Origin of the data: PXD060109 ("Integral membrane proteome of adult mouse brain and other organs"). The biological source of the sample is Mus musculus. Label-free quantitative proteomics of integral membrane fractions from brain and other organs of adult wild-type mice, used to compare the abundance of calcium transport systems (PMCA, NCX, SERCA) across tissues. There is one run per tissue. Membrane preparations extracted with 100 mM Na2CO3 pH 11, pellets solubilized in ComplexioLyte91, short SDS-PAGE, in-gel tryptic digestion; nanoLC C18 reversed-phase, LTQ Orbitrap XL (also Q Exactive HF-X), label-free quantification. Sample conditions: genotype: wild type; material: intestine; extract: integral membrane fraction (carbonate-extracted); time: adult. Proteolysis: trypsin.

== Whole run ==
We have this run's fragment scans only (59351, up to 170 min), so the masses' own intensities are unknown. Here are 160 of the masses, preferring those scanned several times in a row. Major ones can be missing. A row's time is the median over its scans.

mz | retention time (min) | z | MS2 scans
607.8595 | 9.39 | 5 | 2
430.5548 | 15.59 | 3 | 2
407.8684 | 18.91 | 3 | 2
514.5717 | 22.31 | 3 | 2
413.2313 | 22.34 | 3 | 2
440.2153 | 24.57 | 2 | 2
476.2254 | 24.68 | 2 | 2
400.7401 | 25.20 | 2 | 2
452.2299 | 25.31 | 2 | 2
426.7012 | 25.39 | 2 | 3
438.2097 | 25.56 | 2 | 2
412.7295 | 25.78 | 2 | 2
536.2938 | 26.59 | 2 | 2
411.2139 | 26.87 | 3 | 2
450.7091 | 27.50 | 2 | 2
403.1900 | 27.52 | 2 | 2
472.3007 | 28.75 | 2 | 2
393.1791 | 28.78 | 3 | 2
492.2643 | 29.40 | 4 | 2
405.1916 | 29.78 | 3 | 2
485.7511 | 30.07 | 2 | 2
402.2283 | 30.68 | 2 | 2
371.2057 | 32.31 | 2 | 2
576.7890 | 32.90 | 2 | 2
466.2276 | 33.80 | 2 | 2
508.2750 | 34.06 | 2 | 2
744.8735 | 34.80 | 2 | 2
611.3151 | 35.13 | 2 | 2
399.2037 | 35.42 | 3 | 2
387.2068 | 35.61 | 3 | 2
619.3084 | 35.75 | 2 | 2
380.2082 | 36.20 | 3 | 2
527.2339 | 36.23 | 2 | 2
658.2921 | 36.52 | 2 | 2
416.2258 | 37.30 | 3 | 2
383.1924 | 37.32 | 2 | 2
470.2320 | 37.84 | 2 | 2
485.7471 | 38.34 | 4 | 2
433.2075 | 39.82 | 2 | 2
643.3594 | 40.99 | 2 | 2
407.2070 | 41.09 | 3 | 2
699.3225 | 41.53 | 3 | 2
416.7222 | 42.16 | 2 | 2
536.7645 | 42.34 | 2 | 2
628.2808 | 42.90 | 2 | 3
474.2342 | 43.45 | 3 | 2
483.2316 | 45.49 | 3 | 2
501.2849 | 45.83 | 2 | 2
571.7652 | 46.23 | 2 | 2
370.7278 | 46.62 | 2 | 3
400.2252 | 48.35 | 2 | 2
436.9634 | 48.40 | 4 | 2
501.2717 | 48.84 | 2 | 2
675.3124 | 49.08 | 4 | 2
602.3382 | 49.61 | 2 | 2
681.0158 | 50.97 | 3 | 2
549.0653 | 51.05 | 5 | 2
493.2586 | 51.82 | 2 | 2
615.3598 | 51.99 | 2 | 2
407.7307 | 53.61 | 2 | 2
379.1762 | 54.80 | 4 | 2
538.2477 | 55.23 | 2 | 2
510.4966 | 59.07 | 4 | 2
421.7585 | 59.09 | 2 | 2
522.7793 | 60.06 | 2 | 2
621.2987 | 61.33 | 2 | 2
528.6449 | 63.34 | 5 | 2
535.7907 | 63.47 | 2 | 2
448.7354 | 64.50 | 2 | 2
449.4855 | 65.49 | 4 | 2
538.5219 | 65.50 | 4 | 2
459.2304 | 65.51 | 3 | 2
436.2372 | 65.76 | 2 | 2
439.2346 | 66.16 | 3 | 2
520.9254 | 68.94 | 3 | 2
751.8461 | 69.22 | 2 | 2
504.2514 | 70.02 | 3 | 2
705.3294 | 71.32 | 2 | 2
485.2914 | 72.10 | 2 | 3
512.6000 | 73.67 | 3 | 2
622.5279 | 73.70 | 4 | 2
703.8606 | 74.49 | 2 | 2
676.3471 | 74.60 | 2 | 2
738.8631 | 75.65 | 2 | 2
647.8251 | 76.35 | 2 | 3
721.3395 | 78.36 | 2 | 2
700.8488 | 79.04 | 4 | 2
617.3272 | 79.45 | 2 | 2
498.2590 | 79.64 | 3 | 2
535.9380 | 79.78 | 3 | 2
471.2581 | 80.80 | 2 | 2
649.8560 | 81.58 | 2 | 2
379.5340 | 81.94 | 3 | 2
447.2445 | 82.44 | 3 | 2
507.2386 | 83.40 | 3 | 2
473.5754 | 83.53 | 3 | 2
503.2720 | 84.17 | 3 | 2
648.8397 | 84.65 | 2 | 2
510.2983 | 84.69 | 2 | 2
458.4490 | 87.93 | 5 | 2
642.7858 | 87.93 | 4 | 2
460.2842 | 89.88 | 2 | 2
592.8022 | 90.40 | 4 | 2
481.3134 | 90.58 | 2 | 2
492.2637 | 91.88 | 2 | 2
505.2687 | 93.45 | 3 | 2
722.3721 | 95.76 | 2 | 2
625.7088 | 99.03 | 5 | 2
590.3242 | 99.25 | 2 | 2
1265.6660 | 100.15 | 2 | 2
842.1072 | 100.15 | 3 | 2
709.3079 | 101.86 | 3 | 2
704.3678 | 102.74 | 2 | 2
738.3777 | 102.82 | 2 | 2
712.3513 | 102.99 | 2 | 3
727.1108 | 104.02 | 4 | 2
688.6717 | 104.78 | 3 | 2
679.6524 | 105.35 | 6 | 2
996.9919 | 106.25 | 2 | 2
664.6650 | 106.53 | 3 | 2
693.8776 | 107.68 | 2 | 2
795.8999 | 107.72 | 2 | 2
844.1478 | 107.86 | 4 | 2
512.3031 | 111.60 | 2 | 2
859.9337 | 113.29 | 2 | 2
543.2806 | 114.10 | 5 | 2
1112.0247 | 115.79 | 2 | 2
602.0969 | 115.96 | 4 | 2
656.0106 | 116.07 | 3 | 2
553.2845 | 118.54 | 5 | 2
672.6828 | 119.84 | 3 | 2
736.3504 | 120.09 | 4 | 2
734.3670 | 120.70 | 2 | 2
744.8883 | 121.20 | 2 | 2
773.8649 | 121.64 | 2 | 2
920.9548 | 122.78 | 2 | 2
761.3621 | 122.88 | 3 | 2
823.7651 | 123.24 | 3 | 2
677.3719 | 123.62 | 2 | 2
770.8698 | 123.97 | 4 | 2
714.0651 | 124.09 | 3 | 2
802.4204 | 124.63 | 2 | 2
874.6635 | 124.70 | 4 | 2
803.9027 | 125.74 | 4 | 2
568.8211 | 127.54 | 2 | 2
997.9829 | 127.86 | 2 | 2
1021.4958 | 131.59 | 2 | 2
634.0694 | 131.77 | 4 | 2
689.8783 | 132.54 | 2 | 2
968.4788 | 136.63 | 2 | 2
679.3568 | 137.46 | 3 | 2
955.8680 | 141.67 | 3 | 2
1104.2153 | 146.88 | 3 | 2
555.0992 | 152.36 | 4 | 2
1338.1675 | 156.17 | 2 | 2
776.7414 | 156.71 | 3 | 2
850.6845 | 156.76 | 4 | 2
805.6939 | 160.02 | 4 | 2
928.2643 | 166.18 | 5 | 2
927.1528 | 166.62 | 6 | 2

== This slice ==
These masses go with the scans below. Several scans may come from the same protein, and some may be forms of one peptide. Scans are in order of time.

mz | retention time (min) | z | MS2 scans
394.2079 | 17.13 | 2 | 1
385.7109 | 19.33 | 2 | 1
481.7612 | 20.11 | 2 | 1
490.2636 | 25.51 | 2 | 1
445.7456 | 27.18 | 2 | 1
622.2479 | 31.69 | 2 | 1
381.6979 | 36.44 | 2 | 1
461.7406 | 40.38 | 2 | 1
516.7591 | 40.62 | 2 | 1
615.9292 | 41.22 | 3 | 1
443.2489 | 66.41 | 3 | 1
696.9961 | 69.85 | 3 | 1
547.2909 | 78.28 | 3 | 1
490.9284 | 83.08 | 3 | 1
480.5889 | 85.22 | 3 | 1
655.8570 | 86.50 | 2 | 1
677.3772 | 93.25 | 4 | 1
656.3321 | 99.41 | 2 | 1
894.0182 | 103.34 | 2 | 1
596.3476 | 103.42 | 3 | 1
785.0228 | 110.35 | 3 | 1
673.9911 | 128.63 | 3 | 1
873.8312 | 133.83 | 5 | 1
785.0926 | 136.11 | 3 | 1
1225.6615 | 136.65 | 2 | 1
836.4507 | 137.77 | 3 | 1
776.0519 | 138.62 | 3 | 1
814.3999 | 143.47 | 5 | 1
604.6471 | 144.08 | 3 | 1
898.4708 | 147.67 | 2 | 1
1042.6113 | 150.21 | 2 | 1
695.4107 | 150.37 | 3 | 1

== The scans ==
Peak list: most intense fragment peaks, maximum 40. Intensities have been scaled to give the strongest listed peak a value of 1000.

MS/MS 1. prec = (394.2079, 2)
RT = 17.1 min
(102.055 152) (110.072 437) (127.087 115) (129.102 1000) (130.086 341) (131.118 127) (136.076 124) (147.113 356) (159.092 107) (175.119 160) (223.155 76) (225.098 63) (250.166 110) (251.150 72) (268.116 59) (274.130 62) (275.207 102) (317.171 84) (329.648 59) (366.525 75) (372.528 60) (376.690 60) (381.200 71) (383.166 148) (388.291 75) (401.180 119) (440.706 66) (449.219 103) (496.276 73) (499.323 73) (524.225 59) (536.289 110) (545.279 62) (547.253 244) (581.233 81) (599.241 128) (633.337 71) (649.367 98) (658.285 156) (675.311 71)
Matched peaks: 147.113 -> y1; 496.276 -> y4; 633.337 -> y5; 317.171 -> y5^2; 129.102 -> y1-H2O; 130.086 -> y1-NH3; 274.130 -> b3-H2O; 524.225 -> b5-H2O; 127.087 -> a2; 110.072 -> H immonium; 136.076 -> Y immonium
Sequences that fit:
#1 GPHSYVK (confidence 0.99)
From: Lathosterol oxidase (Sc5d, O88822)

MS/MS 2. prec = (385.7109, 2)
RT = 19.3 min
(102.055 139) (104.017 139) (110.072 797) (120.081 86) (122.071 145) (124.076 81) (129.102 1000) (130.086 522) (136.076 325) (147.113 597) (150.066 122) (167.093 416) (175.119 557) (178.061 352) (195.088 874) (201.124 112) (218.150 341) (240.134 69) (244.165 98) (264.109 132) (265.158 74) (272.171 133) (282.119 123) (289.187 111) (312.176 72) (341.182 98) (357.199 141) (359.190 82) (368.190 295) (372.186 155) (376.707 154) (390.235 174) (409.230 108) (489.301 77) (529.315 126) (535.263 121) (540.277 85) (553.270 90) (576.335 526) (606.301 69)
Matched peaks: 147.113 -> y1; 218.150 -> y2; 289.187 -> y3; 390.235 -> y4; 489.301 -> y5; 576.335 -> y6; 357.199 -> y7^2; 195.088 -> b2; 282.119 -> b3; 553.270 -> b6; 129.102 -> y1-H2O; 130.086 -> y1-NH3; 201.124 -> y2-NH3; 264.109 -> b3-H2O; 535.263 -> b6-H2O; 606.301 -> b7-H2O; 167.093 -> a2; 376.707 -> p-H2O^2; 359.190 -> internal SVTA; 110.072 -> H immonium
Sequences that fit:
#1 GHSVTAAK (confidence 0.99)
From: Sideroflexin-3 (Sfxn3, Q91V61)

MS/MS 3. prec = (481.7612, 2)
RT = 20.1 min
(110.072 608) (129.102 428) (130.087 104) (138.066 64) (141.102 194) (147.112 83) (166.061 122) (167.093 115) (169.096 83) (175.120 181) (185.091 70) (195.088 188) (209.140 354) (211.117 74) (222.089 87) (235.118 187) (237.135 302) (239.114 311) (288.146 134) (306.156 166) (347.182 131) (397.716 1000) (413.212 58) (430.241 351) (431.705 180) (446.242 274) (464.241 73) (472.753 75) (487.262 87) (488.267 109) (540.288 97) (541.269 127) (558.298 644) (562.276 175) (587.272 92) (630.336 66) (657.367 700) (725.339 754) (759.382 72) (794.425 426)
Matched peaks: 175.120 -> y1; 430.241 -> y4; 558.298 -> y5; 657.367 -> y6; 794.425 -> y7; 397.716 -> y7^2; 446.242 -> y8^2; 169.096 -> b2; 306.156 -> b3; 630.336 -> b6; 413.212 -> y4-NH3; 540.288 -> y5-H2O; 541.269 -> y5-NH3; 288.146 -> b3-H2O; 141.102 -> a2; 472.753 -> p-H2O^2; 185.091 -> internal PS; 209.140 -> internal HV-CO; 235.118 -> internal PH; 237.135 -> internal HV; 110.072 -> H immonium
Sequences that fit:
#1 APHVQPSAR (confidence 0.99)
From: Family with sequence similarity 8, member A1 (Fam8a1, Q3URQ4)

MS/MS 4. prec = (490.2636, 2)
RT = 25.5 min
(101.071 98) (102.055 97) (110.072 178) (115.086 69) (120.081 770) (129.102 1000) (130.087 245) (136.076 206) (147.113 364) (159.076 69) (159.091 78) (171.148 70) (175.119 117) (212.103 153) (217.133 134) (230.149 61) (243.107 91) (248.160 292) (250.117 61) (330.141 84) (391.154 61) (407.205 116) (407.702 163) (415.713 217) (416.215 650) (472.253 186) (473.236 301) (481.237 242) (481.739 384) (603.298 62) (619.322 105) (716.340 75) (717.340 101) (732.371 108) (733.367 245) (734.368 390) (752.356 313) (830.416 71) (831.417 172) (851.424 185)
Matched peaks: 147.113 -> y1; 248.160 -> y2; 752.356 -> y7; 851.424 -> y8; 732.371 -> b7; 129.102 -> y1-H2O; 130.087 -> y1-NH3; 230.149 -> y2-H2O; 102.055 -> E immonium; 120.081 -> F immonium
Sequences that fit:
#1 KVGNGEFTK (confidence 0.99)
From: Lathosterol oxidase (Sc5d, O88822)

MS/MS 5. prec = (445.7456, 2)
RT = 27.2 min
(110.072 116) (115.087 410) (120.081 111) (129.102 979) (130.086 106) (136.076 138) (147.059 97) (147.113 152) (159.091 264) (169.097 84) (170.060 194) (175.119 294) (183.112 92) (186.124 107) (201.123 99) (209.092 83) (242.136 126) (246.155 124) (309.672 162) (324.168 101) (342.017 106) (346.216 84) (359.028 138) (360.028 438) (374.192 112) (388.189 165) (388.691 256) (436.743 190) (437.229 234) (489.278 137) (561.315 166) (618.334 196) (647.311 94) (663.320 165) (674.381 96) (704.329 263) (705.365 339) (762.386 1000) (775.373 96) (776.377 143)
Matched peaks: 175.119 -> y1; 561.315 -> y5; 618.334 -> y6; 309.672 -> y6^2; 705.365 -> y7; 762.386 -> y8; 186.124 -> b2; 169.097 -> b2-NH3; 436.743 -> p-H2O^2; 437.229 -> p-NH3^2; 120.081 -> F immonium
Sequences that fit:
#1 KGSGPAAFR (confidence 0.99)
From: Mannosyl-oligosaccharide 1,2-alpha-mannosidase IA (Man1a1, P45700)

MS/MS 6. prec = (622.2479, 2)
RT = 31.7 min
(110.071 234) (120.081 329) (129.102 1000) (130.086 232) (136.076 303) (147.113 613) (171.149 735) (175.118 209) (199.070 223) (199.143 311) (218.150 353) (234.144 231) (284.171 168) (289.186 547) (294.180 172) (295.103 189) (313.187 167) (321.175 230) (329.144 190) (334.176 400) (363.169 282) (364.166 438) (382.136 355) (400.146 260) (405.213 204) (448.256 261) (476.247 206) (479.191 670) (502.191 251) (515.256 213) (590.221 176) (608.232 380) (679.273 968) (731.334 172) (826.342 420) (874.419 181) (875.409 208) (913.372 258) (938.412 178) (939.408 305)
Matched peaks: 147.113 -> y1; 364.166 -> y3; 479.191 -> y4; 608.232 -> y5; 679.273 -> y6; 826.342 -> y7; 913.372 -> y8; 129.102 -> y1-H2O; 130.086 -> y1-NH3; 590.221 -> y5-H2O; 199.070 -> b2-H2O; 400.146 -> b4-H2O; 120.081 -> F immonium
Sequences that fit:
#1 ESNSFAEN(+0.98)GC(+57.02)K (confidence 0.99)
From: Lathosterol oxidase (Sc5d, O88822)

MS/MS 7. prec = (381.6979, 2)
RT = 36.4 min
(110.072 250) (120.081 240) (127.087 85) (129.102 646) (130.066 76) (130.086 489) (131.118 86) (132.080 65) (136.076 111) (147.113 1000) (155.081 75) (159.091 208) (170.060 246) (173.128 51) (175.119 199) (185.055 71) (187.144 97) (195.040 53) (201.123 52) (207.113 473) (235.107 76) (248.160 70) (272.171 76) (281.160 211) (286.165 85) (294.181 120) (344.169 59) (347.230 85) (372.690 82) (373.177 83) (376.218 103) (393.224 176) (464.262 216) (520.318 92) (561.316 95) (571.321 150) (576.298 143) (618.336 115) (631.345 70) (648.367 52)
Against scan 5, this peptide measures about 128.10 Da lighter. Recurring here: that scan's y1, y5 and y6.
Matched peaks: 175.119 -> y1; 393.224 -> y3; 464.262 -> y4; 561.316 -> y5; 281.160 -> y5^2; 618.336 -> y6; 372.690 -> p-H2O^2; 120.081 -> F immonium
Sequences that fit:
#1 GSGPAAFR (confidence 0.99)
From: Mannosyl-oligosaccharide 1,2-alpha-mannosidase IA (Man1a1, P45700)

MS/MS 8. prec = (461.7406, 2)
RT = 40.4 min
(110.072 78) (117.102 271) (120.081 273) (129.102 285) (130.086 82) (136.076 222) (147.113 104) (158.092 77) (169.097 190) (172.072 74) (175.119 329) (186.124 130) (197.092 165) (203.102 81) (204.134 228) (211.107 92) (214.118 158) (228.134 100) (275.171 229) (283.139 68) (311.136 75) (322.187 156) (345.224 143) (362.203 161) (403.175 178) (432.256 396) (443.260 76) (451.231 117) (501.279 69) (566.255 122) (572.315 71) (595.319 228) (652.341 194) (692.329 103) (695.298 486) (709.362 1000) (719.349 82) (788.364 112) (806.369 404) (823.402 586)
Matched peaks: 175.119 -> y1; 345.224 -> y3; 432.256 -> y4; 595.319 -> y5; 652.341 -> y6; 709.362 -> y7; 823.402 -> y8; 214.118 -> b2; 158.092 -> y1-NH3; 692.329 -> y7-NH3; 197.092 -> b2-NH3; 311.136 -> b4-NH3; 186.124 -> a2; 172.072 -> internal NG; 136.076 -> Y immonium
Sequences that fit:
#1 VNGGYSGLR (confidence 0.99)
From: Mannosyl-oligosaccharide 1,2-alpha-mannosidase IA (Man1a1, P45700)

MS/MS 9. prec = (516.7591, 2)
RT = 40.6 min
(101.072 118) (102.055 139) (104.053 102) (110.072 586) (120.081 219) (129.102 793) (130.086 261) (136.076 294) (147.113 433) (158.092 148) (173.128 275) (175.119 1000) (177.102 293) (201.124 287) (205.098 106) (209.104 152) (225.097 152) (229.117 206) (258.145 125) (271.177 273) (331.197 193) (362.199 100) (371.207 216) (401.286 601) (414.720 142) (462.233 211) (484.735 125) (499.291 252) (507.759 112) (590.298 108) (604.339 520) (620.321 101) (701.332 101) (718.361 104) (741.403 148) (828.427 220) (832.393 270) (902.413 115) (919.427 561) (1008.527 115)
Matched peaks: 147.113 -> y1; 462.233 -> y3; 590.298 -> y4; 718.361 -> y5; 832.393 -> y6; 919.427 -> y7; 201.124 -> b2; 129.102 -> y1-H2O; 130.086 -> y1-NH3; 258.145 -> y2-H2O; 701.332 -> y5-NH3; 902.413 -> y7-NH3; 173.128 -> a2; 507.759 -> p-H2O^2; 101.072 -> Q immonium; 102.055 -> E immonium
Sequences that fit:
#1 LSNQQWEK (confidence 0.99)
From: Antigen-presenting glycoprotein CD1d1 (Cd1d1, P11609) (or a close relative)

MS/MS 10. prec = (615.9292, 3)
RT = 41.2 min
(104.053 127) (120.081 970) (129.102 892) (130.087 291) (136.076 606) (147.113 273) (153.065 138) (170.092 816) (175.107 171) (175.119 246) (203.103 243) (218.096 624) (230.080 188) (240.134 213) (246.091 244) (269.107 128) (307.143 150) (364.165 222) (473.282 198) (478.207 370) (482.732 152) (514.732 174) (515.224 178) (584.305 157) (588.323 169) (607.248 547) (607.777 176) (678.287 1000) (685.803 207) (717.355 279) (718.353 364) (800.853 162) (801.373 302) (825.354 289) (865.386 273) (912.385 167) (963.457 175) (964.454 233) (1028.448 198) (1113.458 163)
Matched peaks: 147.113 -> y1; 307.143 -> y2; 364.165 -> y3; 478.207 -> y4; 607.248 -> y5; 678.287 -> y6; 825.354 -> y7; 912.385 -> y8; 1113.458 -> y10; 685.803 -> y12^2; 800.853 -> y14^2; 246.091 -> b2; 129.102 -> y1-H2O; 130.087 -> y1-NH3; 218.096 -> a2; 104.053 -> M immonium; 120.081 -> F immonium
Sequences that fit:
#1 NMTEKESNSFAENGC(+57.02)K (confidence 0.99)
From: Lathosterol oxidase (Sc5d, O88822)

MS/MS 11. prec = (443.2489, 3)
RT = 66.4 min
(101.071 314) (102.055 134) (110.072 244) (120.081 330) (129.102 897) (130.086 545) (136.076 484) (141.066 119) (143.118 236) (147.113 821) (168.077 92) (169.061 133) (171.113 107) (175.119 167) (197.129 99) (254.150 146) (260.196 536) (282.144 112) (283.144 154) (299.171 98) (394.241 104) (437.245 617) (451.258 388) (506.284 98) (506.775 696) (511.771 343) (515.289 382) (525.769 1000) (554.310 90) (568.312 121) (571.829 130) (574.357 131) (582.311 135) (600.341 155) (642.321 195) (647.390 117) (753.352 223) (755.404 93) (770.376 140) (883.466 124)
Matched peaks: 147.113 -> y1; 260.196 -> y2; 394.241 -> y6^2; 451.258 -> y7^2; 515.289 -> y8^2; 571.829 -> y9^2; 600.341 -> y10^2; 299.171 -> b3; 129.102 -> y1-H2O; 130.086 -> y1-NH3; 506.284 -> y8-H2O^2; 506.775 -> y8-NH3^2; 168.077 -> b2-H2O; 169.061 -> b2-NH3; 282.144 -> b3-NH3; 525.769 -> b9-H2O^2; 582.311 -> b10-H2O^2; 101.071 -> a1; 437.245 -> p-H2O^3; 143.118 -> internal GL-CO; 171.113 -> internal GL; 102.055 -> E immonium
Sequences that fit:
#1 QGLQNLREEIK (confidence 0.99)
From: Syntaxin-4 (Stx4, P70452)

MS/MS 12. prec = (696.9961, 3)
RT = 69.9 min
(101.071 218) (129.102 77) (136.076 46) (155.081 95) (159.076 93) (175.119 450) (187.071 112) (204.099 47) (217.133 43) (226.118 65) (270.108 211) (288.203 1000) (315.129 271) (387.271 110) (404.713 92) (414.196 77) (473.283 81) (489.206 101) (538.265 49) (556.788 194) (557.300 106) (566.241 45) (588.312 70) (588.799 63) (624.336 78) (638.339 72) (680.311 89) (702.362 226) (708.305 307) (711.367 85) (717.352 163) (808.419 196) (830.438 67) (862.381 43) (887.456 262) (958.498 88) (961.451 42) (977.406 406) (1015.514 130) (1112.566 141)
Matched peaks: 175.119 -> y1; 473.283 -> y4; 588.312 -> y5; 717.352 -> y6; 830.438 -> y7; 887.456 -> y8; 958.498 -> y9; 1015.514 -> y10; 1112.566 -> y11; 556.788 -> y11^2; 708.305 -> b6; 862.381 -> b8; 977.406 -> b9; 489.206 -> b9^2; 566.241 -> b11^2; 680.311 -> a6; 155.081 -> internal PG; 159.076 -> internal EG-CO; 187.071 -> internal EG; 226.118 -> internal GAP; 270.108 -> internal PGD; 414.196 -> internal DNLA
Sequences that fit:
#1 (+27.99)-HREEGAPGDPGAGLEDNLAR (confidence 0.75)
#2 other (confidence 0.25)
From: Mannosyl-oligosaccharide 1,2-alpha-mannosidase IA (Man1a1, P45700), if the peptide is right

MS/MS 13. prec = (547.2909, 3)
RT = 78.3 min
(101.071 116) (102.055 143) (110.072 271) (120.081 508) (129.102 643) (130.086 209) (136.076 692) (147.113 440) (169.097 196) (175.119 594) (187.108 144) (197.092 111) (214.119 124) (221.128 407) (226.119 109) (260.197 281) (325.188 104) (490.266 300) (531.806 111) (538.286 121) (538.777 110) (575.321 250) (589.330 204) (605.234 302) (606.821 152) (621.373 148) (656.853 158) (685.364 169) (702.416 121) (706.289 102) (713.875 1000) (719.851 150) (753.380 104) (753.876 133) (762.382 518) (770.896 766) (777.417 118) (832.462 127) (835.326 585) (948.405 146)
Matched peaks: 175.119 -> y1; 621.373 -> y5; 531.806 -> y9^2; 575.321 -> y10^2; 656.853 -> y11^2; 685.364 -> y12^2; 713.875 -> y13^2; 770.896 -> y14^2; 214.119 -> b2; 762.382 -> y14-NH3^2; 197.092 -> b2-NH3; 136.076 -> Y immonium
Sequences that fit:
#1 VNGGYSGLRDVYIAR (confidence 0.99)
From: Mannosyl-oligosaccharide 1,2-alpha-mannosidase IA (Man1a1, P45700)

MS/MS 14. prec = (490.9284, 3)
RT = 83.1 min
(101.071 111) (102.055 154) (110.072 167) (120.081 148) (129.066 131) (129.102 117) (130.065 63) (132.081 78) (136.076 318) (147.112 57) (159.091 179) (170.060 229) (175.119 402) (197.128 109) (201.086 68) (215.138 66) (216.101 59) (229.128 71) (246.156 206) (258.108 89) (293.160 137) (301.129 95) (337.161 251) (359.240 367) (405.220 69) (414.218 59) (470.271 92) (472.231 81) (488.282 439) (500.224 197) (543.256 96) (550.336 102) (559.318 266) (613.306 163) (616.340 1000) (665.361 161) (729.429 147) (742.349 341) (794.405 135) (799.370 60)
Matched peaks: 175.119 -> y1; 246.156 -> y2; 359.240 -> y3; 488.282 -> y4; 559.318 -> y5; 616.340 -> y6; 729.429 -> y7; 337.161 -> b3; 500.224 -> b4; 613.306 -> b5; 742.349 -> b6; 229.128 -> y2-NH3; 470.271 -> y4-H2O; 472.231 -> a4; 129.066 -> internal GA; 201.086 -> internal AE; 258.108 -> internal GAE; 301.129 -> internal HY; 543.256 -> internal HYLE; 101.071 -> Q immonium; 102.055 -> E immonium; 110.072 -> H immonium; 136.076 -> Y immonium
Sequences that fit:
#1 AQHYLELGAEIAR (confidence 0.99)
From: Mannosyl-oligosaccharide 1,2-alpha-mannosidase IA (Man1a1, P45700)

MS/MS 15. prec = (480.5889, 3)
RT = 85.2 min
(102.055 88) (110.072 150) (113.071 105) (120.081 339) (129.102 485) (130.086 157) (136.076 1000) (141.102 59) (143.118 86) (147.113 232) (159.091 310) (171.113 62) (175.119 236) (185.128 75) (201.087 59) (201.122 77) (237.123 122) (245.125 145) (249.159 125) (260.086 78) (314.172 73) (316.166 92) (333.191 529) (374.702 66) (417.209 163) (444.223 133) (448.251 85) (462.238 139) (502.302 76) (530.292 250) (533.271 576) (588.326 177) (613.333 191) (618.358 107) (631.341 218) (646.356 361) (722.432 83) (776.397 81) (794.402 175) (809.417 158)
Matched peaks: 147.113 -> y1; 333.191 -> y2; 462.238 -> y3; 533.271 -> y4; 646.356 -> y5; 809.417 -> y6; 417.209 -> b5; 530.292 -> b6; 631.341 -> b7; 794.402 -> b8; 129.102 -> y1-H2O; 130.086 -> y1-NH3; 316.166 -> y2-NH3; 444.223 -> y3-H2O; 613.333 -> b7-H2O; 776.397 -> b8-H2O; 502.302 -> a6; 143.118 -> internal GL-CO; 171.113 -> internal GL; 185.128 -> internal IA; 201.087 -> internal AE; 314.172 -> internal IAE; 102.055 -> E immonium; 136.076 -> Y immonium; 159.091 -> W immonium
Sequences that fit:
#1 KSSGGLTYIAEWK (confidence 0.99)
From: Mannosyl-oligosaccharide 1,2-alpha-mannosidase IA (Man1a1, P45700)

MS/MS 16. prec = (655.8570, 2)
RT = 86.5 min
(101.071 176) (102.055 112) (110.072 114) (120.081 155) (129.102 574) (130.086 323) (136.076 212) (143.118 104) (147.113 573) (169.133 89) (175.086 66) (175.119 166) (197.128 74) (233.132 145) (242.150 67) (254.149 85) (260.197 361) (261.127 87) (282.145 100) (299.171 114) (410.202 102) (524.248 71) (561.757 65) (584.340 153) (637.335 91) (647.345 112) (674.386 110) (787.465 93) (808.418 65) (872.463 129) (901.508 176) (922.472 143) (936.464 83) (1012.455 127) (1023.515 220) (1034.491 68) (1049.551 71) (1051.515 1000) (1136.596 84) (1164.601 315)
Compared with scan 11, this peptide measures about 17.03 Da lighter. The peaks in common include that scan's y1 and y2. Shifted by that mass: scan 11's b3 to 282.145.
Matched peaks: 147.113 -> y1; 260.197 -> y2; 674.386 -> y5; 787.465 -> y6; 901.508 -> y7; 282.145 -> b3; 410.202 -> b4; 524.248 -> b5; 637.335 -> b6; 922.472 -> b8; 1051.515 -> b9; 1164.601 -> b10; 129.102 -> y1-H2O; 130.086 -> y1-NH3; 1034.491 -> b9-NH3; 254.149 -> a3; 1023.515 -> a9; 647.345 -> p-NH3^2; 242.150 -> internal LQ; 299.171 -> internal GLQ; 101.071 -> Q immonium; 102.055 -> E immonium
Sequences that fit:
#1 (-17.03)-QGLQNLREEIK (confidence 0.99)
From: Syntaxin-4 (Stx4, P70452)

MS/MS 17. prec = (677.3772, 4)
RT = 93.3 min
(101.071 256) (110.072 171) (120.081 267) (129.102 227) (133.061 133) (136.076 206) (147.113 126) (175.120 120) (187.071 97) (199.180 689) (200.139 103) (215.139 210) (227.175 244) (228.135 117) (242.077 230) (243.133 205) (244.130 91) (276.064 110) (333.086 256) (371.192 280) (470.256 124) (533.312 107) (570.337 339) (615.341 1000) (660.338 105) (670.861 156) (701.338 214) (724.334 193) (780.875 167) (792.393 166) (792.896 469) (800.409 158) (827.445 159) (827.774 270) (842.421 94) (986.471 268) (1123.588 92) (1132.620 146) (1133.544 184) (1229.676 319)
Matched peaks: 175.120 -> y1; 570.337 -> y6; 1132.620 -> y11; 1229.676 -> y12; 615.341 -> y12^2; 827.445 -> y24^3; 227.175 -> b2; 670.861 -> y13-NH3^2; 199.180 -> a2; 228.135 -> internal GLG; 244.130 -> internal SGV; 101.071 -> Q immonium; 110.072 -> H immonium; 120.081 -> F immonium; 827.774 -> y24^3 iso1
Sequences that fit:
#1 LLSGVLFHSNPALQPPAEHKPGLGAR (confidence 0.60)
#2 other (confidence 0.40)
From: Mannosyl-oligosaccharide 1,2-alpha-mannosidase IA (Man1a1, P45700), if the peptide is right

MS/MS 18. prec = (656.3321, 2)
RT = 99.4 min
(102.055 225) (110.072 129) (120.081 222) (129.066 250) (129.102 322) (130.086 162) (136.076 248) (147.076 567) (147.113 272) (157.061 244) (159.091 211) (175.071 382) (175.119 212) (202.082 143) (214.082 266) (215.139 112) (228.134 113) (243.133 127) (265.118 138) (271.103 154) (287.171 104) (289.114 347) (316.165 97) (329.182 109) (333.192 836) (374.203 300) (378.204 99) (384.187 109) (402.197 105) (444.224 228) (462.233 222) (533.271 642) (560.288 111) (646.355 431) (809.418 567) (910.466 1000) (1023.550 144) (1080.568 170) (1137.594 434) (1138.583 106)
Relative to scan 15, the neutral mass is about 128.10 Da lighter. The peaks in common include that scan's y1, y2, y3, y4, y5 and y6. Shifted by that mass: that scan's b5 to 289.114 (b4 here), b6 to 402.197 (b5 here).
Matched peaks: 147.113 -> y1; 333.192 -> y2; 462.233 -> y3; 533.271 -> y4; 646.355 -> y5; 809.418 -> y6; 910.466 -> y7; 1023.550 -> y8; 1080.568 -> y9; 1137.594 -> y10; 175.071 -> b2; 289.114 -> b4; 402.197 -> b5; 129.102 -> y1-H2O; 130.086 -> y1-NH3; 316.165 -> y2-NH3; 444.224 -> y3-H2O; 157.061 -> b2-H2O; 214.082 -> b3-H2O; 271.103 -> b4-H2O; 384.187 -> b5-H2O; 147.076 -> a2; 374.203 -> a5; 202.082 -> internal SGG; 215.139 -> internal LT; 228.134 -> internal GGL; 265.118 -> internal TY; 329.182 -> internal GGLT; 378.204 -> internal LTY; 102.055 -> E immonium; 136.076 -> Y immonium; 159.091 -> W immonium
Sequences that fit:
#1 SSGGLTYIAEWK (confidence 0.99)
From: Mannosyl-oligosaccharide 1,2-alpha-mannosidase IA (Man1a1, P45700)

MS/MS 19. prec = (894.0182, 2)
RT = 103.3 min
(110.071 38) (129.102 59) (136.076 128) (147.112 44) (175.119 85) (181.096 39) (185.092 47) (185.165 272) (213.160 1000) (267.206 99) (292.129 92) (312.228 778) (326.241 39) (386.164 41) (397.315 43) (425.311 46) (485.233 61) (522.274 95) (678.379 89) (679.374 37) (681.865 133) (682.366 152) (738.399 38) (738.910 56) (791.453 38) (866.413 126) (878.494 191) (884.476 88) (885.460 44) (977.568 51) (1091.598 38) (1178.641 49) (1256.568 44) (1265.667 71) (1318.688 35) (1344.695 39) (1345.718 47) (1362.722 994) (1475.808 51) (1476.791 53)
Matched peaks: 175.119 -> y1; 678.379 -> y6; 791.453 -> y7; 878.494 -> y8; 977.568 -> y9; 1091.598 -> y10; 1178.641 -> y11; 1265.667 -> y12; 1362.722 -> y13; 681.865 -> y13^2; 1475.808 -> y14; 738.399 -> y14^2; 213.160 -> b2; 312.228 -> b3; 425.311 -> b4; 185.165 -> a2; 397.315 -> a4; 185.092 -> internal PS; 326.241 -> internal LVI; 386.164 -> internal PSSN; 485.233 -> internal PSSNV; 682.366 -> y13^2 iso1
Sequences that fit:
#1 VLVIPSSNVSITTSTIR (confidence 0.99)
From: Family with sequence similarity 8, member A1 (Fam8a1, Q3URQ4)

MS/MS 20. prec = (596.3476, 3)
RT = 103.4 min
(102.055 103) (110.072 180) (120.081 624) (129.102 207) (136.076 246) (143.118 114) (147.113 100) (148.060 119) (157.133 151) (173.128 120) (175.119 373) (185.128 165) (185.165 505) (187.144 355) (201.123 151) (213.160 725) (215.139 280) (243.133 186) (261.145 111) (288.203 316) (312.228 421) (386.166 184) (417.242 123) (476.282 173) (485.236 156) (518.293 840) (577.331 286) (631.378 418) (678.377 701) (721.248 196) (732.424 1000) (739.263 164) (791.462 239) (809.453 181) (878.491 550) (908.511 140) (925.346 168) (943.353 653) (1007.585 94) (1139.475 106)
Same neutral mass as scan 19, in a different charge state and at about the same time. The peaks in common include that scan's b2, b3, y1, y6, y7 and y8.
Matched peaks: 175.119 -> y1; 288.203 -> y2; 476.282 -> y4; 577.331 -> y5; 678.377 -> y6; 791.462 -> y7; 878.491 -> y8; 213.160 -> b2; 312.228 -> b3; 185.165 -> a2; 386.166 -> internal PSSN; 485.236 -> internal PSSNV
Sequences that fit:
#1 VLVIPSSNVSITTSTIR (confidence 0.99)
From: Family with sequence similarity 8, member A1 (Fam8a1, Q3URQ4)
Probably mixed in: EANHDGDFGITLTELR [z=3] - 417.242 -> y3; 518.293 -> y4; 631.378 -> y5; 732.424 -> y6; 739.263 -> b7; 943.353 -> b9

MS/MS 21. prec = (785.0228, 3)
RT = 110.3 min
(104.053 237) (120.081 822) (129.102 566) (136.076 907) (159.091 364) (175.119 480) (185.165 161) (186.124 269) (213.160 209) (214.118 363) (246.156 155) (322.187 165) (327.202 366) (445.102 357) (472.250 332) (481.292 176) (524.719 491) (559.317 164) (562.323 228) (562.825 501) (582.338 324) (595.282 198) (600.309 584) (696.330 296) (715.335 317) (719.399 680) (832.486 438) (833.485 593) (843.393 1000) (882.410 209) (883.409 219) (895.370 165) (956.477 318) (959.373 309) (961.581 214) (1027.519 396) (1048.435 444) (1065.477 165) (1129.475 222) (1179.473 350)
Matched peaks: 175.119 -> y1; 246.156 -> y2; 472.250 -> y4; 600.309 -> y6; 715.335 -> y7; 843.393 -> y9; 956.477 -> y10; 1027.519 -> y11; 1048.435 -> b10; 524.719 -> b10^2; 1179.473 -> b11; 104.053 -> M immonium; 120.081 -> F immonium
Sequences that fit:
#1 M(+15.99)GHLTC(+57.02)FAGGMFALGADGAPEAR (confidence 0.90)
From: Mannosyl-oligosaccharide 1,2-alpha-mannosidase IA (Man1a1, P45700)

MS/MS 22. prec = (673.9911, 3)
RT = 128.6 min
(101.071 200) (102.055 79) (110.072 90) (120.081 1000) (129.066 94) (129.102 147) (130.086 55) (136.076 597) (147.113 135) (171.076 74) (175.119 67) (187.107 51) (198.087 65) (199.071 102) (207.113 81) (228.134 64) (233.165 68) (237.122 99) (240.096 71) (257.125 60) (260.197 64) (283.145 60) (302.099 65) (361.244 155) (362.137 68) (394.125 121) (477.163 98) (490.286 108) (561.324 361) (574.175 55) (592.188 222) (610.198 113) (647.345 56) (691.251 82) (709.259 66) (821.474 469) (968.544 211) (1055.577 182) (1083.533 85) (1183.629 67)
Matched peaks: 147.113 -> y1; 260.197 -> y2; 361.244 -> y3; 490.286 -> y4; 561.324 -> y5; 821.474 -> y7; 968.544 -> y8; 1055.577 -> y9; 1183.629 -> y10; 610.198 -> b5; 129.102 -> y1-H2O; 130.086 -> y1-NH3; 647.345 -> y11-H2O^2; 199.071 -> b2-H2O; 362.137 -> b3-H2O; 477.163 -> b4-H2O; 592.188 -> b5-H2O; 691.251 -> b6-H2O; 102.055 -> a1; 228.134 -> internal VQ; 257.125 -> internal QQ; 394.125 -> internal YDD; 101.071 -> Q immonium; 120.081 -> F immonium; 136.076 -> Y immonium
Sequences that fit:
#1 ESYDDVQQSFFLAETLK (confidence 0.99)
From: Mannosyl-oligosaccharide 1,2-alpha-mannosidase IA (Man1a1, P45700)

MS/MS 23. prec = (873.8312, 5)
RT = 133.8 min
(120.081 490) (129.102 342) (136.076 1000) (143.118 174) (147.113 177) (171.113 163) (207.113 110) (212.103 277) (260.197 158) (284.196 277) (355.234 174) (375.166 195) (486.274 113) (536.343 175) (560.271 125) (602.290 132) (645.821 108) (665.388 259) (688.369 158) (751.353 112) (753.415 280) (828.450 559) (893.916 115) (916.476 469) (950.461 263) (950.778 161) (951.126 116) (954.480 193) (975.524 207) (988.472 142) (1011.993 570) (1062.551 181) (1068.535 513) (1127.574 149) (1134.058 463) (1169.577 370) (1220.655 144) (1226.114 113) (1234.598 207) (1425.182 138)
Matched peaks: 147.113 -> y1; 260.197 -> y2; 536.343 -> y4; 665.388 -> y5; 828.450 -> y6; 975.524 -> y7; 1062.551 -> y8; 1234.598 -> y10; 753.415 -> b7; 916.476 -> b8; 1127.574 -> b10; 645.821 -> b11^2; 129.102 -> y1-H2O; 212.103 -> internal PN; 375.166 -> internal YPN; 560.271 -> internal PEGLY; 602.290 -> internal PNYLN; 120.081 -> F immonium; 136.076 -> Y immonium
Sequences that fit:
#1 LDKPEGLYPNYLNPSSGQWGQHHVSVGGLGDSFYEYLLK (confidence 0.90)
From: Mannosyl-oligosaccharide 1,2-alpha-mannosidase IA (Man1a1, P45700)
Probably mixed in: GILAMLDEEC(+57.02)LRPGVVSDSTFLAK [z=3] - 171.113 -> b2; 284.196 -> b3; 355.234 -> b4; 486.274 -> b5; 1220.655 -> y12

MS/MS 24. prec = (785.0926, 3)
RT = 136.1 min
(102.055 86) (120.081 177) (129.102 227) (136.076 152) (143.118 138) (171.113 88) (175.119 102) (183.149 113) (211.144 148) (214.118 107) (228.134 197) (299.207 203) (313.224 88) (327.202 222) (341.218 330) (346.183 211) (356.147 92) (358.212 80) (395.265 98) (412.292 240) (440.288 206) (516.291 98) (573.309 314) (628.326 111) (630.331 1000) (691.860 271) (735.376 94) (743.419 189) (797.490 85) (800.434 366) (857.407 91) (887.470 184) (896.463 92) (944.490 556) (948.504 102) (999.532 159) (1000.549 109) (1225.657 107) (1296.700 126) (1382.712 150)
Matched peaks: 175.119 -> y1; 346.183 -> y4; 516.291 -> y6; 573.309 -> y7; 630.331 -> y8; 743.419 -> y9; 800.434 -> y10; 887.470 -> y11; 944.490 -> y12; 1382.712 -> y18; 691.860 -> y18^2; 735.376 -> y19^2; 214.118 -> b3; 327.202 -> b4; 440.288 -> b5; 797.490 -> b8; 1296.700 -> b15; 129.102 -> a2; 299.207 -> a4; 412.292 -> a5; 143.118 -> internal GL-CO; 171.113 -> internal GL; 183.149 -> internal LP-CO; 211.144 -> internal LP; 228.134 -> internal GGL; 341.218 -> internal GGLL; 358.212 -> internal PLF; 120.081 -> F immonium
Sequences that fit:
#1 VGGLLPLFSSPGGGGLGSGLGGGLGGGR (confidence 0.99)
From: Mannosyl-oligosaccharide 1,2-alpha-mannosidase IA (Man1a1, P45700)

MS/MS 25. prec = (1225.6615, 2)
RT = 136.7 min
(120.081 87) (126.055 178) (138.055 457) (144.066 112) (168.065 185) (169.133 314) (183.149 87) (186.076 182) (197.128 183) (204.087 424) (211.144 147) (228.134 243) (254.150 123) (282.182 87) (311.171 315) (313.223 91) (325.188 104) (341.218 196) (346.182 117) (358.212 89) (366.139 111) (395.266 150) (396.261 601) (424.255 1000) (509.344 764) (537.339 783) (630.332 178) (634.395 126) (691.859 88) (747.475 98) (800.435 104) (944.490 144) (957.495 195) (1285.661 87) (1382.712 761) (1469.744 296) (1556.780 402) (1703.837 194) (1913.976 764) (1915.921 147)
Relative to scan 24, the neutral mass is about 97.05 Da heavier. Shared peaks include that scan's y4, y8, y10, y12, y18 and y18^2. Shifted by that mass: that scan's b3 to 311.171 (b4 here), b4 to 424.255 (b5 here), b5 to 537.339 (b6 here).
Matched peaks: 346.182 -> y4; 630.332 -> y8; 800.435 -> y10; 944.490 -> y12; 1285.661 -> y17; 1382.712 -> y18; 691.859 -> y18^2; 1469.744 -> y19; 1556.780 -> y20; 1703.837 -> y21; 1913.976 -> y23; 957.495 -> y23^2; 197.128 -> b2; 254.150 -> b3; 311.171 -> b4; 424.255 -> b5; 537.339 -> b6; 634.395 -> b7; 747.475 -> b8; 169.133 -> a2; 396.261 -> a5; 509.344 -> a6; 183.149 -> internal LP-CO; 211.144 -> internal LP; 228.134 -> internal GGL; 341.218 -> internal GGLL; 358.212 -> internal PLF; 120.081 -> F immonium
Sequences that fit:
#1 PVGGLLPLFSSPGGGGLGSGLGGGLGGGR (confidence 0.99)
From: Mannosyl-oligosaccharide 1,2-alpha-mannosidase IA (Man1a1, P45700)

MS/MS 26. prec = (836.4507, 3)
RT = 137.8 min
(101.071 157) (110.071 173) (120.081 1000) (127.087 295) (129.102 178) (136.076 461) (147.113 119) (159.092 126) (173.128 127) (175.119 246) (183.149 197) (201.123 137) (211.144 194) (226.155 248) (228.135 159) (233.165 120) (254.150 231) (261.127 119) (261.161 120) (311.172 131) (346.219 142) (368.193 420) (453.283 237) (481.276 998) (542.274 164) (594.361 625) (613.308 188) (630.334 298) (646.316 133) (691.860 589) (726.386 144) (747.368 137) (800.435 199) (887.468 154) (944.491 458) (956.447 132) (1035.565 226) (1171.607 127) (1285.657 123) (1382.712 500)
Matched peaks: 175.119 -> y1; 630.334 -> y8; 800.435 -> y10; 887.468 -> y11; 944.491 -> y12; 1171.607 -> y15; 1285.657 -> y17; 1382.712 -> y18; 691.860 -> y18^2; 254.150 -> b2; 311.172 -> b3; 368.193 -> b4; 481.276 -> b5; 594.361 -> b6; 613.308 -> y8-NH3; 726.386 -> y9-NH3; 127.087 -> a1; 226.155 -> a2; 453.283 -> a5; 183.149 -> internal LP-CO; 211.144 -> internal LP; 228.135 -> internal GGL; 233.165 -> internal LF-CO; 261.161 -> internal LF; 120.081 -> F immonium
Sequences that fit:
#1 (+57.02)-PVGGLLPLFSSPGGGGLGSGLGGGLGGGR (confidence 0.40)
#2 other (confidence 0.60)
From: Mannosyl-oligosaccharide 1,2-alpha-mannosidase IA (Man1a1, P45700), if the peptide is right

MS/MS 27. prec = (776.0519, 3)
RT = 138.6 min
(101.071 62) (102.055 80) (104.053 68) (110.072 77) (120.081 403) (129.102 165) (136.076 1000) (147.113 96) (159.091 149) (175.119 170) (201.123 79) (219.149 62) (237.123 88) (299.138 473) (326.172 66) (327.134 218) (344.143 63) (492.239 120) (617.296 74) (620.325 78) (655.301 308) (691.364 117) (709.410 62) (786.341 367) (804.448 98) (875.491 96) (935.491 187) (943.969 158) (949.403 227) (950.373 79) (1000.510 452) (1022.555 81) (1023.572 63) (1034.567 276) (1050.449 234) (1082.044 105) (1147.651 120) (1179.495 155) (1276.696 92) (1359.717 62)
Matched peaks: 175.119 -> y1; 492.239 -> y3; 655.301 -> y4; 786.341 -> y5; 949.403 -> y6; 1050.449 -> y7; 1179.495 -> y8; 943.969 -> y14^2; 1000.510 -> y15^2; 1082.044 -> y16^2; 327.134 -> b2; 709.410 -> b5; 935.491 -> b7; 1034.567 -> b8; 1147.651 -> b9; 1276.696 -> b10; 299.138 -> a2; 326.172 -> internal PEV; 102.055 -> E immonium; 104.053 -> M immonium; 136.076 -> Y immonium; 159.091 -> W immonium
Sequences that fit:
#1 YYILRPEVIETYMYMWR (confidence 0.99)
From: Mannosyl-oligosaccharide 1,2-alpha-mannosidase IA (Man1a1, P45700)

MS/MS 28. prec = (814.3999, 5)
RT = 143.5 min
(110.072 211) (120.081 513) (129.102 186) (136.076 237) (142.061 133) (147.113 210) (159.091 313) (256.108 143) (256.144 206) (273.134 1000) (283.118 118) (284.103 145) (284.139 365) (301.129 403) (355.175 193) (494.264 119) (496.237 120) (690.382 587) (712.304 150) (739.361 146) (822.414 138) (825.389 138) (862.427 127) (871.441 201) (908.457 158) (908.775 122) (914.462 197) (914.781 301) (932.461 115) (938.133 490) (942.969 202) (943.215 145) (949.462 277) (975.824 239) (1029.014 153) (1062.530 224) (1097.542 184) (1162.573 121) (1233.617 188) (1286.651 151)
Matched peaks: 147.113 -> y1; 494.264 -> y4; 690.382 -> y6; 862.427 -> y8; 949.462 -> y9; 1286.651 -> y12; 1029.014 -> y18^2; 1097.542 -> y19^2; 822.414 -> y22^3; 871.441 -> y23^3; 914.462 -> y24^3; 938.133 -> y25^3; 975.824 -> y26^3; 301.129 -> b2; 129.102 -> y1-H2O; 283.118 -> b2-H2O; 284.103 -> b2-NH3; 273.134 -> a2; 256.144 -> internal WP-CO; 284.139 -> internal WP; 355.175 -> internal PWA; 110.072 -> H immonium; 120.081 -> F immonium; 159.091 -> W immonium
Sequences that fit:
#1 NWPWASGGSSILAEFGTLHLEFMHLSHLSGDPVFAEK (confidence 0.90)
From: Mannosyl-oligosaccharide 1,2-alpha-mannosidase IA (Man1a1, P45700)

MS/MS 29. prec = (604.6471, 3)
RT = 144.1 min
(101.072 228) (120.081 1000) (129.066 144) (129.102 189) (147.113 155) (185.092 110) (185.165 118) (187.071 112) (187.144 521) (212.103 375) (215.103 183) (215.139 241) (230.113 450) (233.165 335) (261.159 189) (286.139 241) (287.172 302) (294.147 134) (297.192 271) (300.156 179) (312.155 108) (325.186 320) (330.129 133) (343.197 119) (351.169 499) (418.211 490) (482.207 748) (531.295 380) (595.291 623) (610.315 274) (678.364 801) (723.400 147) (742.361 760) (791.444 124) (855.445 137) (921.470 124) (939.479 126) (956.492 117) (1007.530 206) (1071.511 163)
Matched peaks: 147.113 -> y1; 294.147 -> y2; 351.169 -> y3; 482.207 -> y4; 595.291 -> y5; 742.361 -> y6; 855.445 -> y7; 956.492 -> y8; 1071.511 -> y9; 129.066 -> b2; 230.113 -> b3; 343.197 -> b4; 129.102 -> y1-H2O; 287.172 -> y3-CH4SO; 418.211 -> y4-CH4SO; 531.295 -> y5-CH4SO; 678.364 -> y6-CH4SO; 791.444 -> y7-CH4SO; 212.103 -> b3-H2O; 325.186 -> b4-H2O; 610.315 -> b7-H2O; 723.400 -> b8-H2O; 939.479 -> b10-H2O; 101.072 -> a2; 187.071 -> internal DA; 187.144 -> internal TI-CO; 215.103 -> internal VD; 215.139 -> internal TI; 233.165 -> internal LF-CO; 261.159 -> internal LF; 286.139 -> internal VDA; 300.156 -> internal DAL; 120.081 -> F immonium
Sequences that fit:
#1 GATIVDALDTLFIMGM(+15.99)K (confidence 0.99)
From: Mannosyl-oligosaccharide 1,2-alpha-mannosidase IA (Man1a1, P45700)

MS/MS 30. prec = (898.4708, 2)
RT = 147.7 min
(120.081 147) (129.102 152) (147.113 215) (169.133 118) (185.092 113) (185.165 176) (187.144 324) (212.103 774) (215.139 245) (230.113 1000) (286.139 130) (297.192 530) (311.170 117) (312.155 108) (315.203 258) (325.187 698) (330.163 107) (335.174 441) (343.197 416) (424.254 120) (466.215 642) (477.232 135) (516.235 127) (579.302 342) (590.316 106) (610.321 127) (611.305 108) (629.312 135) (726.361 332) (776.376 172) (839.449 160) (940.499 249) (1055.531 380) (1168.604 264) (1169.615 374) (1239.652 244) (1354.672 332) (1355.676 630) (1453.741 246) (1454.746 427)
Compared with scan 29, this peptide measures about 15.99 Da lighter. Shared peaks include that scan's b3, b4 and y1. Moved by the same mass: that scan's y3 to 335.174, y4 to 466.215, y5 to 579.302, y6 to 726.361, y7 to 839.449.
Matched peaks: 147.113 -> y1; 335.174 -> y3; 466.215 -> y4; 579.302 -> y5; 726.361 -> y6; 839.449 -> y7; 940.499 -> y8; 1055.531 -> y9; 1168.604 -> y10; 1239.652 -> y11; 1354.672 -> y12; 1453.741 -> y13; 230.113 -> b3; 343.197 -> b4; 129.102 -> y1-H2O; 212.103 -> b3-H2O; 325.187 -> b4-H2O; 424.254 -> b5-H2O; 610.321 -> b7-H2O; 315.203 -> a4; 187.144 -> internal TI-CO; 215.139 -> internal TI; 286.139 -> internal VDA; 312.155 -> internal LDT-H2O; 330.163 -> internal LDT; 477.232 -> internal DTLF; 120.081 -> F immonium; 1169.615 -> y10 iso1; 1454.746 -> y13 iso1
Sequences that fit:
#1 GATIVDALDTLFIMGMK (confidence 0.99)
From: Mannosyl-oligosaccharide 1,2-alpha-mannosidase IA (Man1a1, P45700)

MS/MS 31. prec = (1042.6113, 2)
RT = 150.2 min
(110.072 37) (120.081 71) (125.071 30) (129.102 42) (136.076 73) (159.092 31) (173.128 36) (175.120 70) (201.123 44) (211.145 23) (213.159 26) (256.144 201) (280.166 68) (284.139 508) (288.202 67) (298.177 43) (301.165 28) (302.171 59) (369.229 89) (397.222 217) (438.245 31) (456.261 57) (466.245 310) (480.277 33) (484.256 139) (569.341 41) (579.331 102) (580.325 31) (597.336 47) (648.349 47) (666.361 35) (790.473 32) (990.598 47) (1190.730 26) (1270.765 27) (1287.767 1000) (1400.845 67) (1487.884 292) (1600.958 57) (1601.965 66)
Matched peaks: 175.120 -> y1; 288.202 -> y2; 790.473 -> y6; 990.598 -> y8; 1190.730 -> y10; 1287.767 -> y11; 1400.845 -> y12; 1487.884 -> y13; 1600.958 -> y14; 201.123 -> b2; 298.177 -> b3; 484.256 -> b4; 597.336 -> b5; 1270.765 -> y11-NH3; 280.166 -> b3-H2O; 466.245 -> b4-H2O; 579.331 -> b5-H2O; 666.361 -> b6-H2O; 173.128 -> a2; 456.261 -> a4; 569.341 -> a5; 211.145 -> internal LP; 256.144 -> internal PW-CO; 284.139 -> internal PW; 397.222 -> internal LPW; 120.081 -> F immonium; 159.092 -> W immonium; 1601.965 -> y14 iso1
Sequences that fit:
#1 SLPWISIPTVSLFLLELR (confidence 0.99)
From: Lathosterol oxidase (Sc5d, O88822)

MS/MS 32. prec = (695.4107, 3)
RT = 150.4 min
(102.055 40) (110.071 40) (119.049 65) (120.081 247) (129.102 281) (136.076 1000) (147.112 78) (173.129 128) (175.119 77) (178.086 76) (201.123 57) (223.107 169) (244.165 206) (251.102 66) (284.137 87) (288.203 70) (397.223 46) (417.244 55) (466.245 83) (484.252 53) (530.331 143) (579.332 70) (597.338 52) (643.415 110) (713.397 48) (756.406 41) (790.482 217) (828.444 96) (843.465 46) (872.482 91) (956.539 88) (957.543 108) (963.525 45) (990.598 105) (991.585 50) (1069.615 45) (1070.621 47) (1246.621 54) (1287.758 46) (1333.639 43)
The same neutral mass as scan 31, in a different charge state and at about the same time. The peaks in common include that scan's b2, b4, b5, y1, y2, y6, y8 and y11.
Matched peaks: 175.119 -> y1; 288.203 -> y2; 417.244 -> y3; 530.331 -> y4; 643.415 -> y5; 790.482 -> y6; 990.598 -> y8; 1287.758 -> y11; 201.123 -> b2; 484.252 -> b4; 597.338 -> b5; 466.245 -> b4-H2O; 579.332 -> b5-H2O; 173.129 -> a2; 397.223 -> internal LPW; 102.055 -> E immonium; 120.081 -> F immonium
Sequences that fit:
#1 SLPWISIPTVSLFLLELR (confidence 0.99)
From: Lathosterol oxidase (Sc5d, O88822)

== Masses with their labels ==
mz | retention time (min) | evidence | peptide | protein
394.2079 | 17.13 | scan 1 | GPHSYVK | Sc5d
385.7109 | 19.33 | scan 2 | GHSVTAAK | Sfxn3
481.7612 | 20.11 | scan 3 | APHVQPSAR | Fam8a1
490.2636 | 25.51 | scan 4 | KVGNGEFTK | Sc5d
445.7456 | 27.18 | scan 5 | KGSGPAAFR | Man1a1
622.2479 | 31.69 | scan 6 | ESNSFAEN(+0.98)GC(+57.02)K | Sc5d
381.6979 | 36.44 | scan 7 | GSGPAAFR | Man1a1
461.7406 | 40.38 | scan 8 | VNGGYSGLR | Man1a1
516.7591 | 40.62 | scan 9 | LSNQQWEK | Cd1d1 (or a close relative)
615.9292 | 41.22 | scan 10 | NMTEKESNSFAENGC(+57.02)K | Sc5d
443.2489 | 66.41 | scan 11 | QGLQNLREEIK | Stx4
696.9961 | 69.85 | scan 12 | (+27.99)-HREEGAPGDPGAGLEDNLAR (uncertain) | Man1a1, if the peptide is right
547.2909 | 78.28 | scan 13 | VNGGYSGLRDVYIAR | Man1a1
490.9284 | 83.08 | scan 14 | AQHYLELGAEIAR | Man1a1
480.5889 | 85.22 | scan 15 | KSSGGLTYIAEWK | Man1a1
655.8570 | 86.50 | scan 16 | (-17.03)-QGLQNLREEIK | Stx4
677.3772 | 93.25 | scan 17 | LLSGVLFHSNPALQPPAEHKPGLGAR (uncertain) | Man1a1, if the peptide is right
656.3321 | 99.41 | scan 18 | SSGGLTYIAEWK | Man1a1
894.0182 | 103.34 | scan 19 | VLVIPSSNVSITTSTIR | Fam8a1
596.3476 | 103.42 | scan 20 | VLVIPSSNVSITTSTIR | Fam8a1
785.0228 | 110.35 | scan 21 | M(+15.99)GHLTC(+57.02)FAGGMFALGADGAPEAR | Man1a1
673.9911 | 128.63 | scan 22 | ESYDDVQQSFFLAETLK | Man1a1
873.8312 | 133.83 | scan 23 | LDKPEGLYPNYLNPSSGQWGQHHVSVGGLGDSFYEYLLK | Man1a1
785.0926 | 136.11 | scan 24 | VGGLLPLFSSPGGGGLGSGLGGGLGGGR | Man1a1
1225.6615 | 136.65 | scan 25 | PVGGLLPLFSSPGGGGLGSGLGGGLGGGR | Man1a1
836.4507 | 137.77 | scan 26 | (+57.02)-PVGGLLPLFSSPGGGGLGSGLGGGLGGGR (only a guess) | Man1a1, if the peptide is right
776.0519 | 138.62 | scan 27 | YYILRPEVIETYMYMWR | Man1a1
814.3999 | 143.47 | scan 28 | NWPWASGGSSILAEFGTLHLEFMHLSHLSGDPVFAEK | Man1a1
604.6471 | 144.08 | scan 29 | GATIVDALDTLFIMGM(+15.99)K | Man1a1
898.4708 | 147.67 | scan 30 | GATIVDALDTLFIMGMK | Man1a1
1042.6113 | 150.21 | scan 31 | SLPWISIPTVSLFLLELR | Sc5d
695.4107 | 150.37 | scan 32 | SLPWISIPTVSLFLLELR | Sc5d

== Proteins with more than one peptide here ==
- Scans 1, 4, 6, 10, 31 and 32: 5 peptides of Lathosterol oxidase (Sc5d, O88822). These scans cover residues 83-100, 264-286 and 289-297 of its 299 residues.
- Scans 3, 19 and 20: 2 peptides of Family with sequence similarity 8, member A1 (Fam8a1, Q3URQ4). These scans cover residues 192-200 and 340-356 of its 399 residues.
- Scans 5, 7, 8, 13, 14, 15, 18, 21, 22, 23, 24, 25, 27, 28, 29 and 30: 15 peptides of Mannosyl-oligosaccharide 1,2-alpha-mannosidase IA (Man1a1, P45700). These scans cover residues 2-39, 240-256, 338-374, 385-423, 453-465, 473-508, 543-559 and 583-614 of its 655 residues. Scans 12, 17 and 26 may belong here too.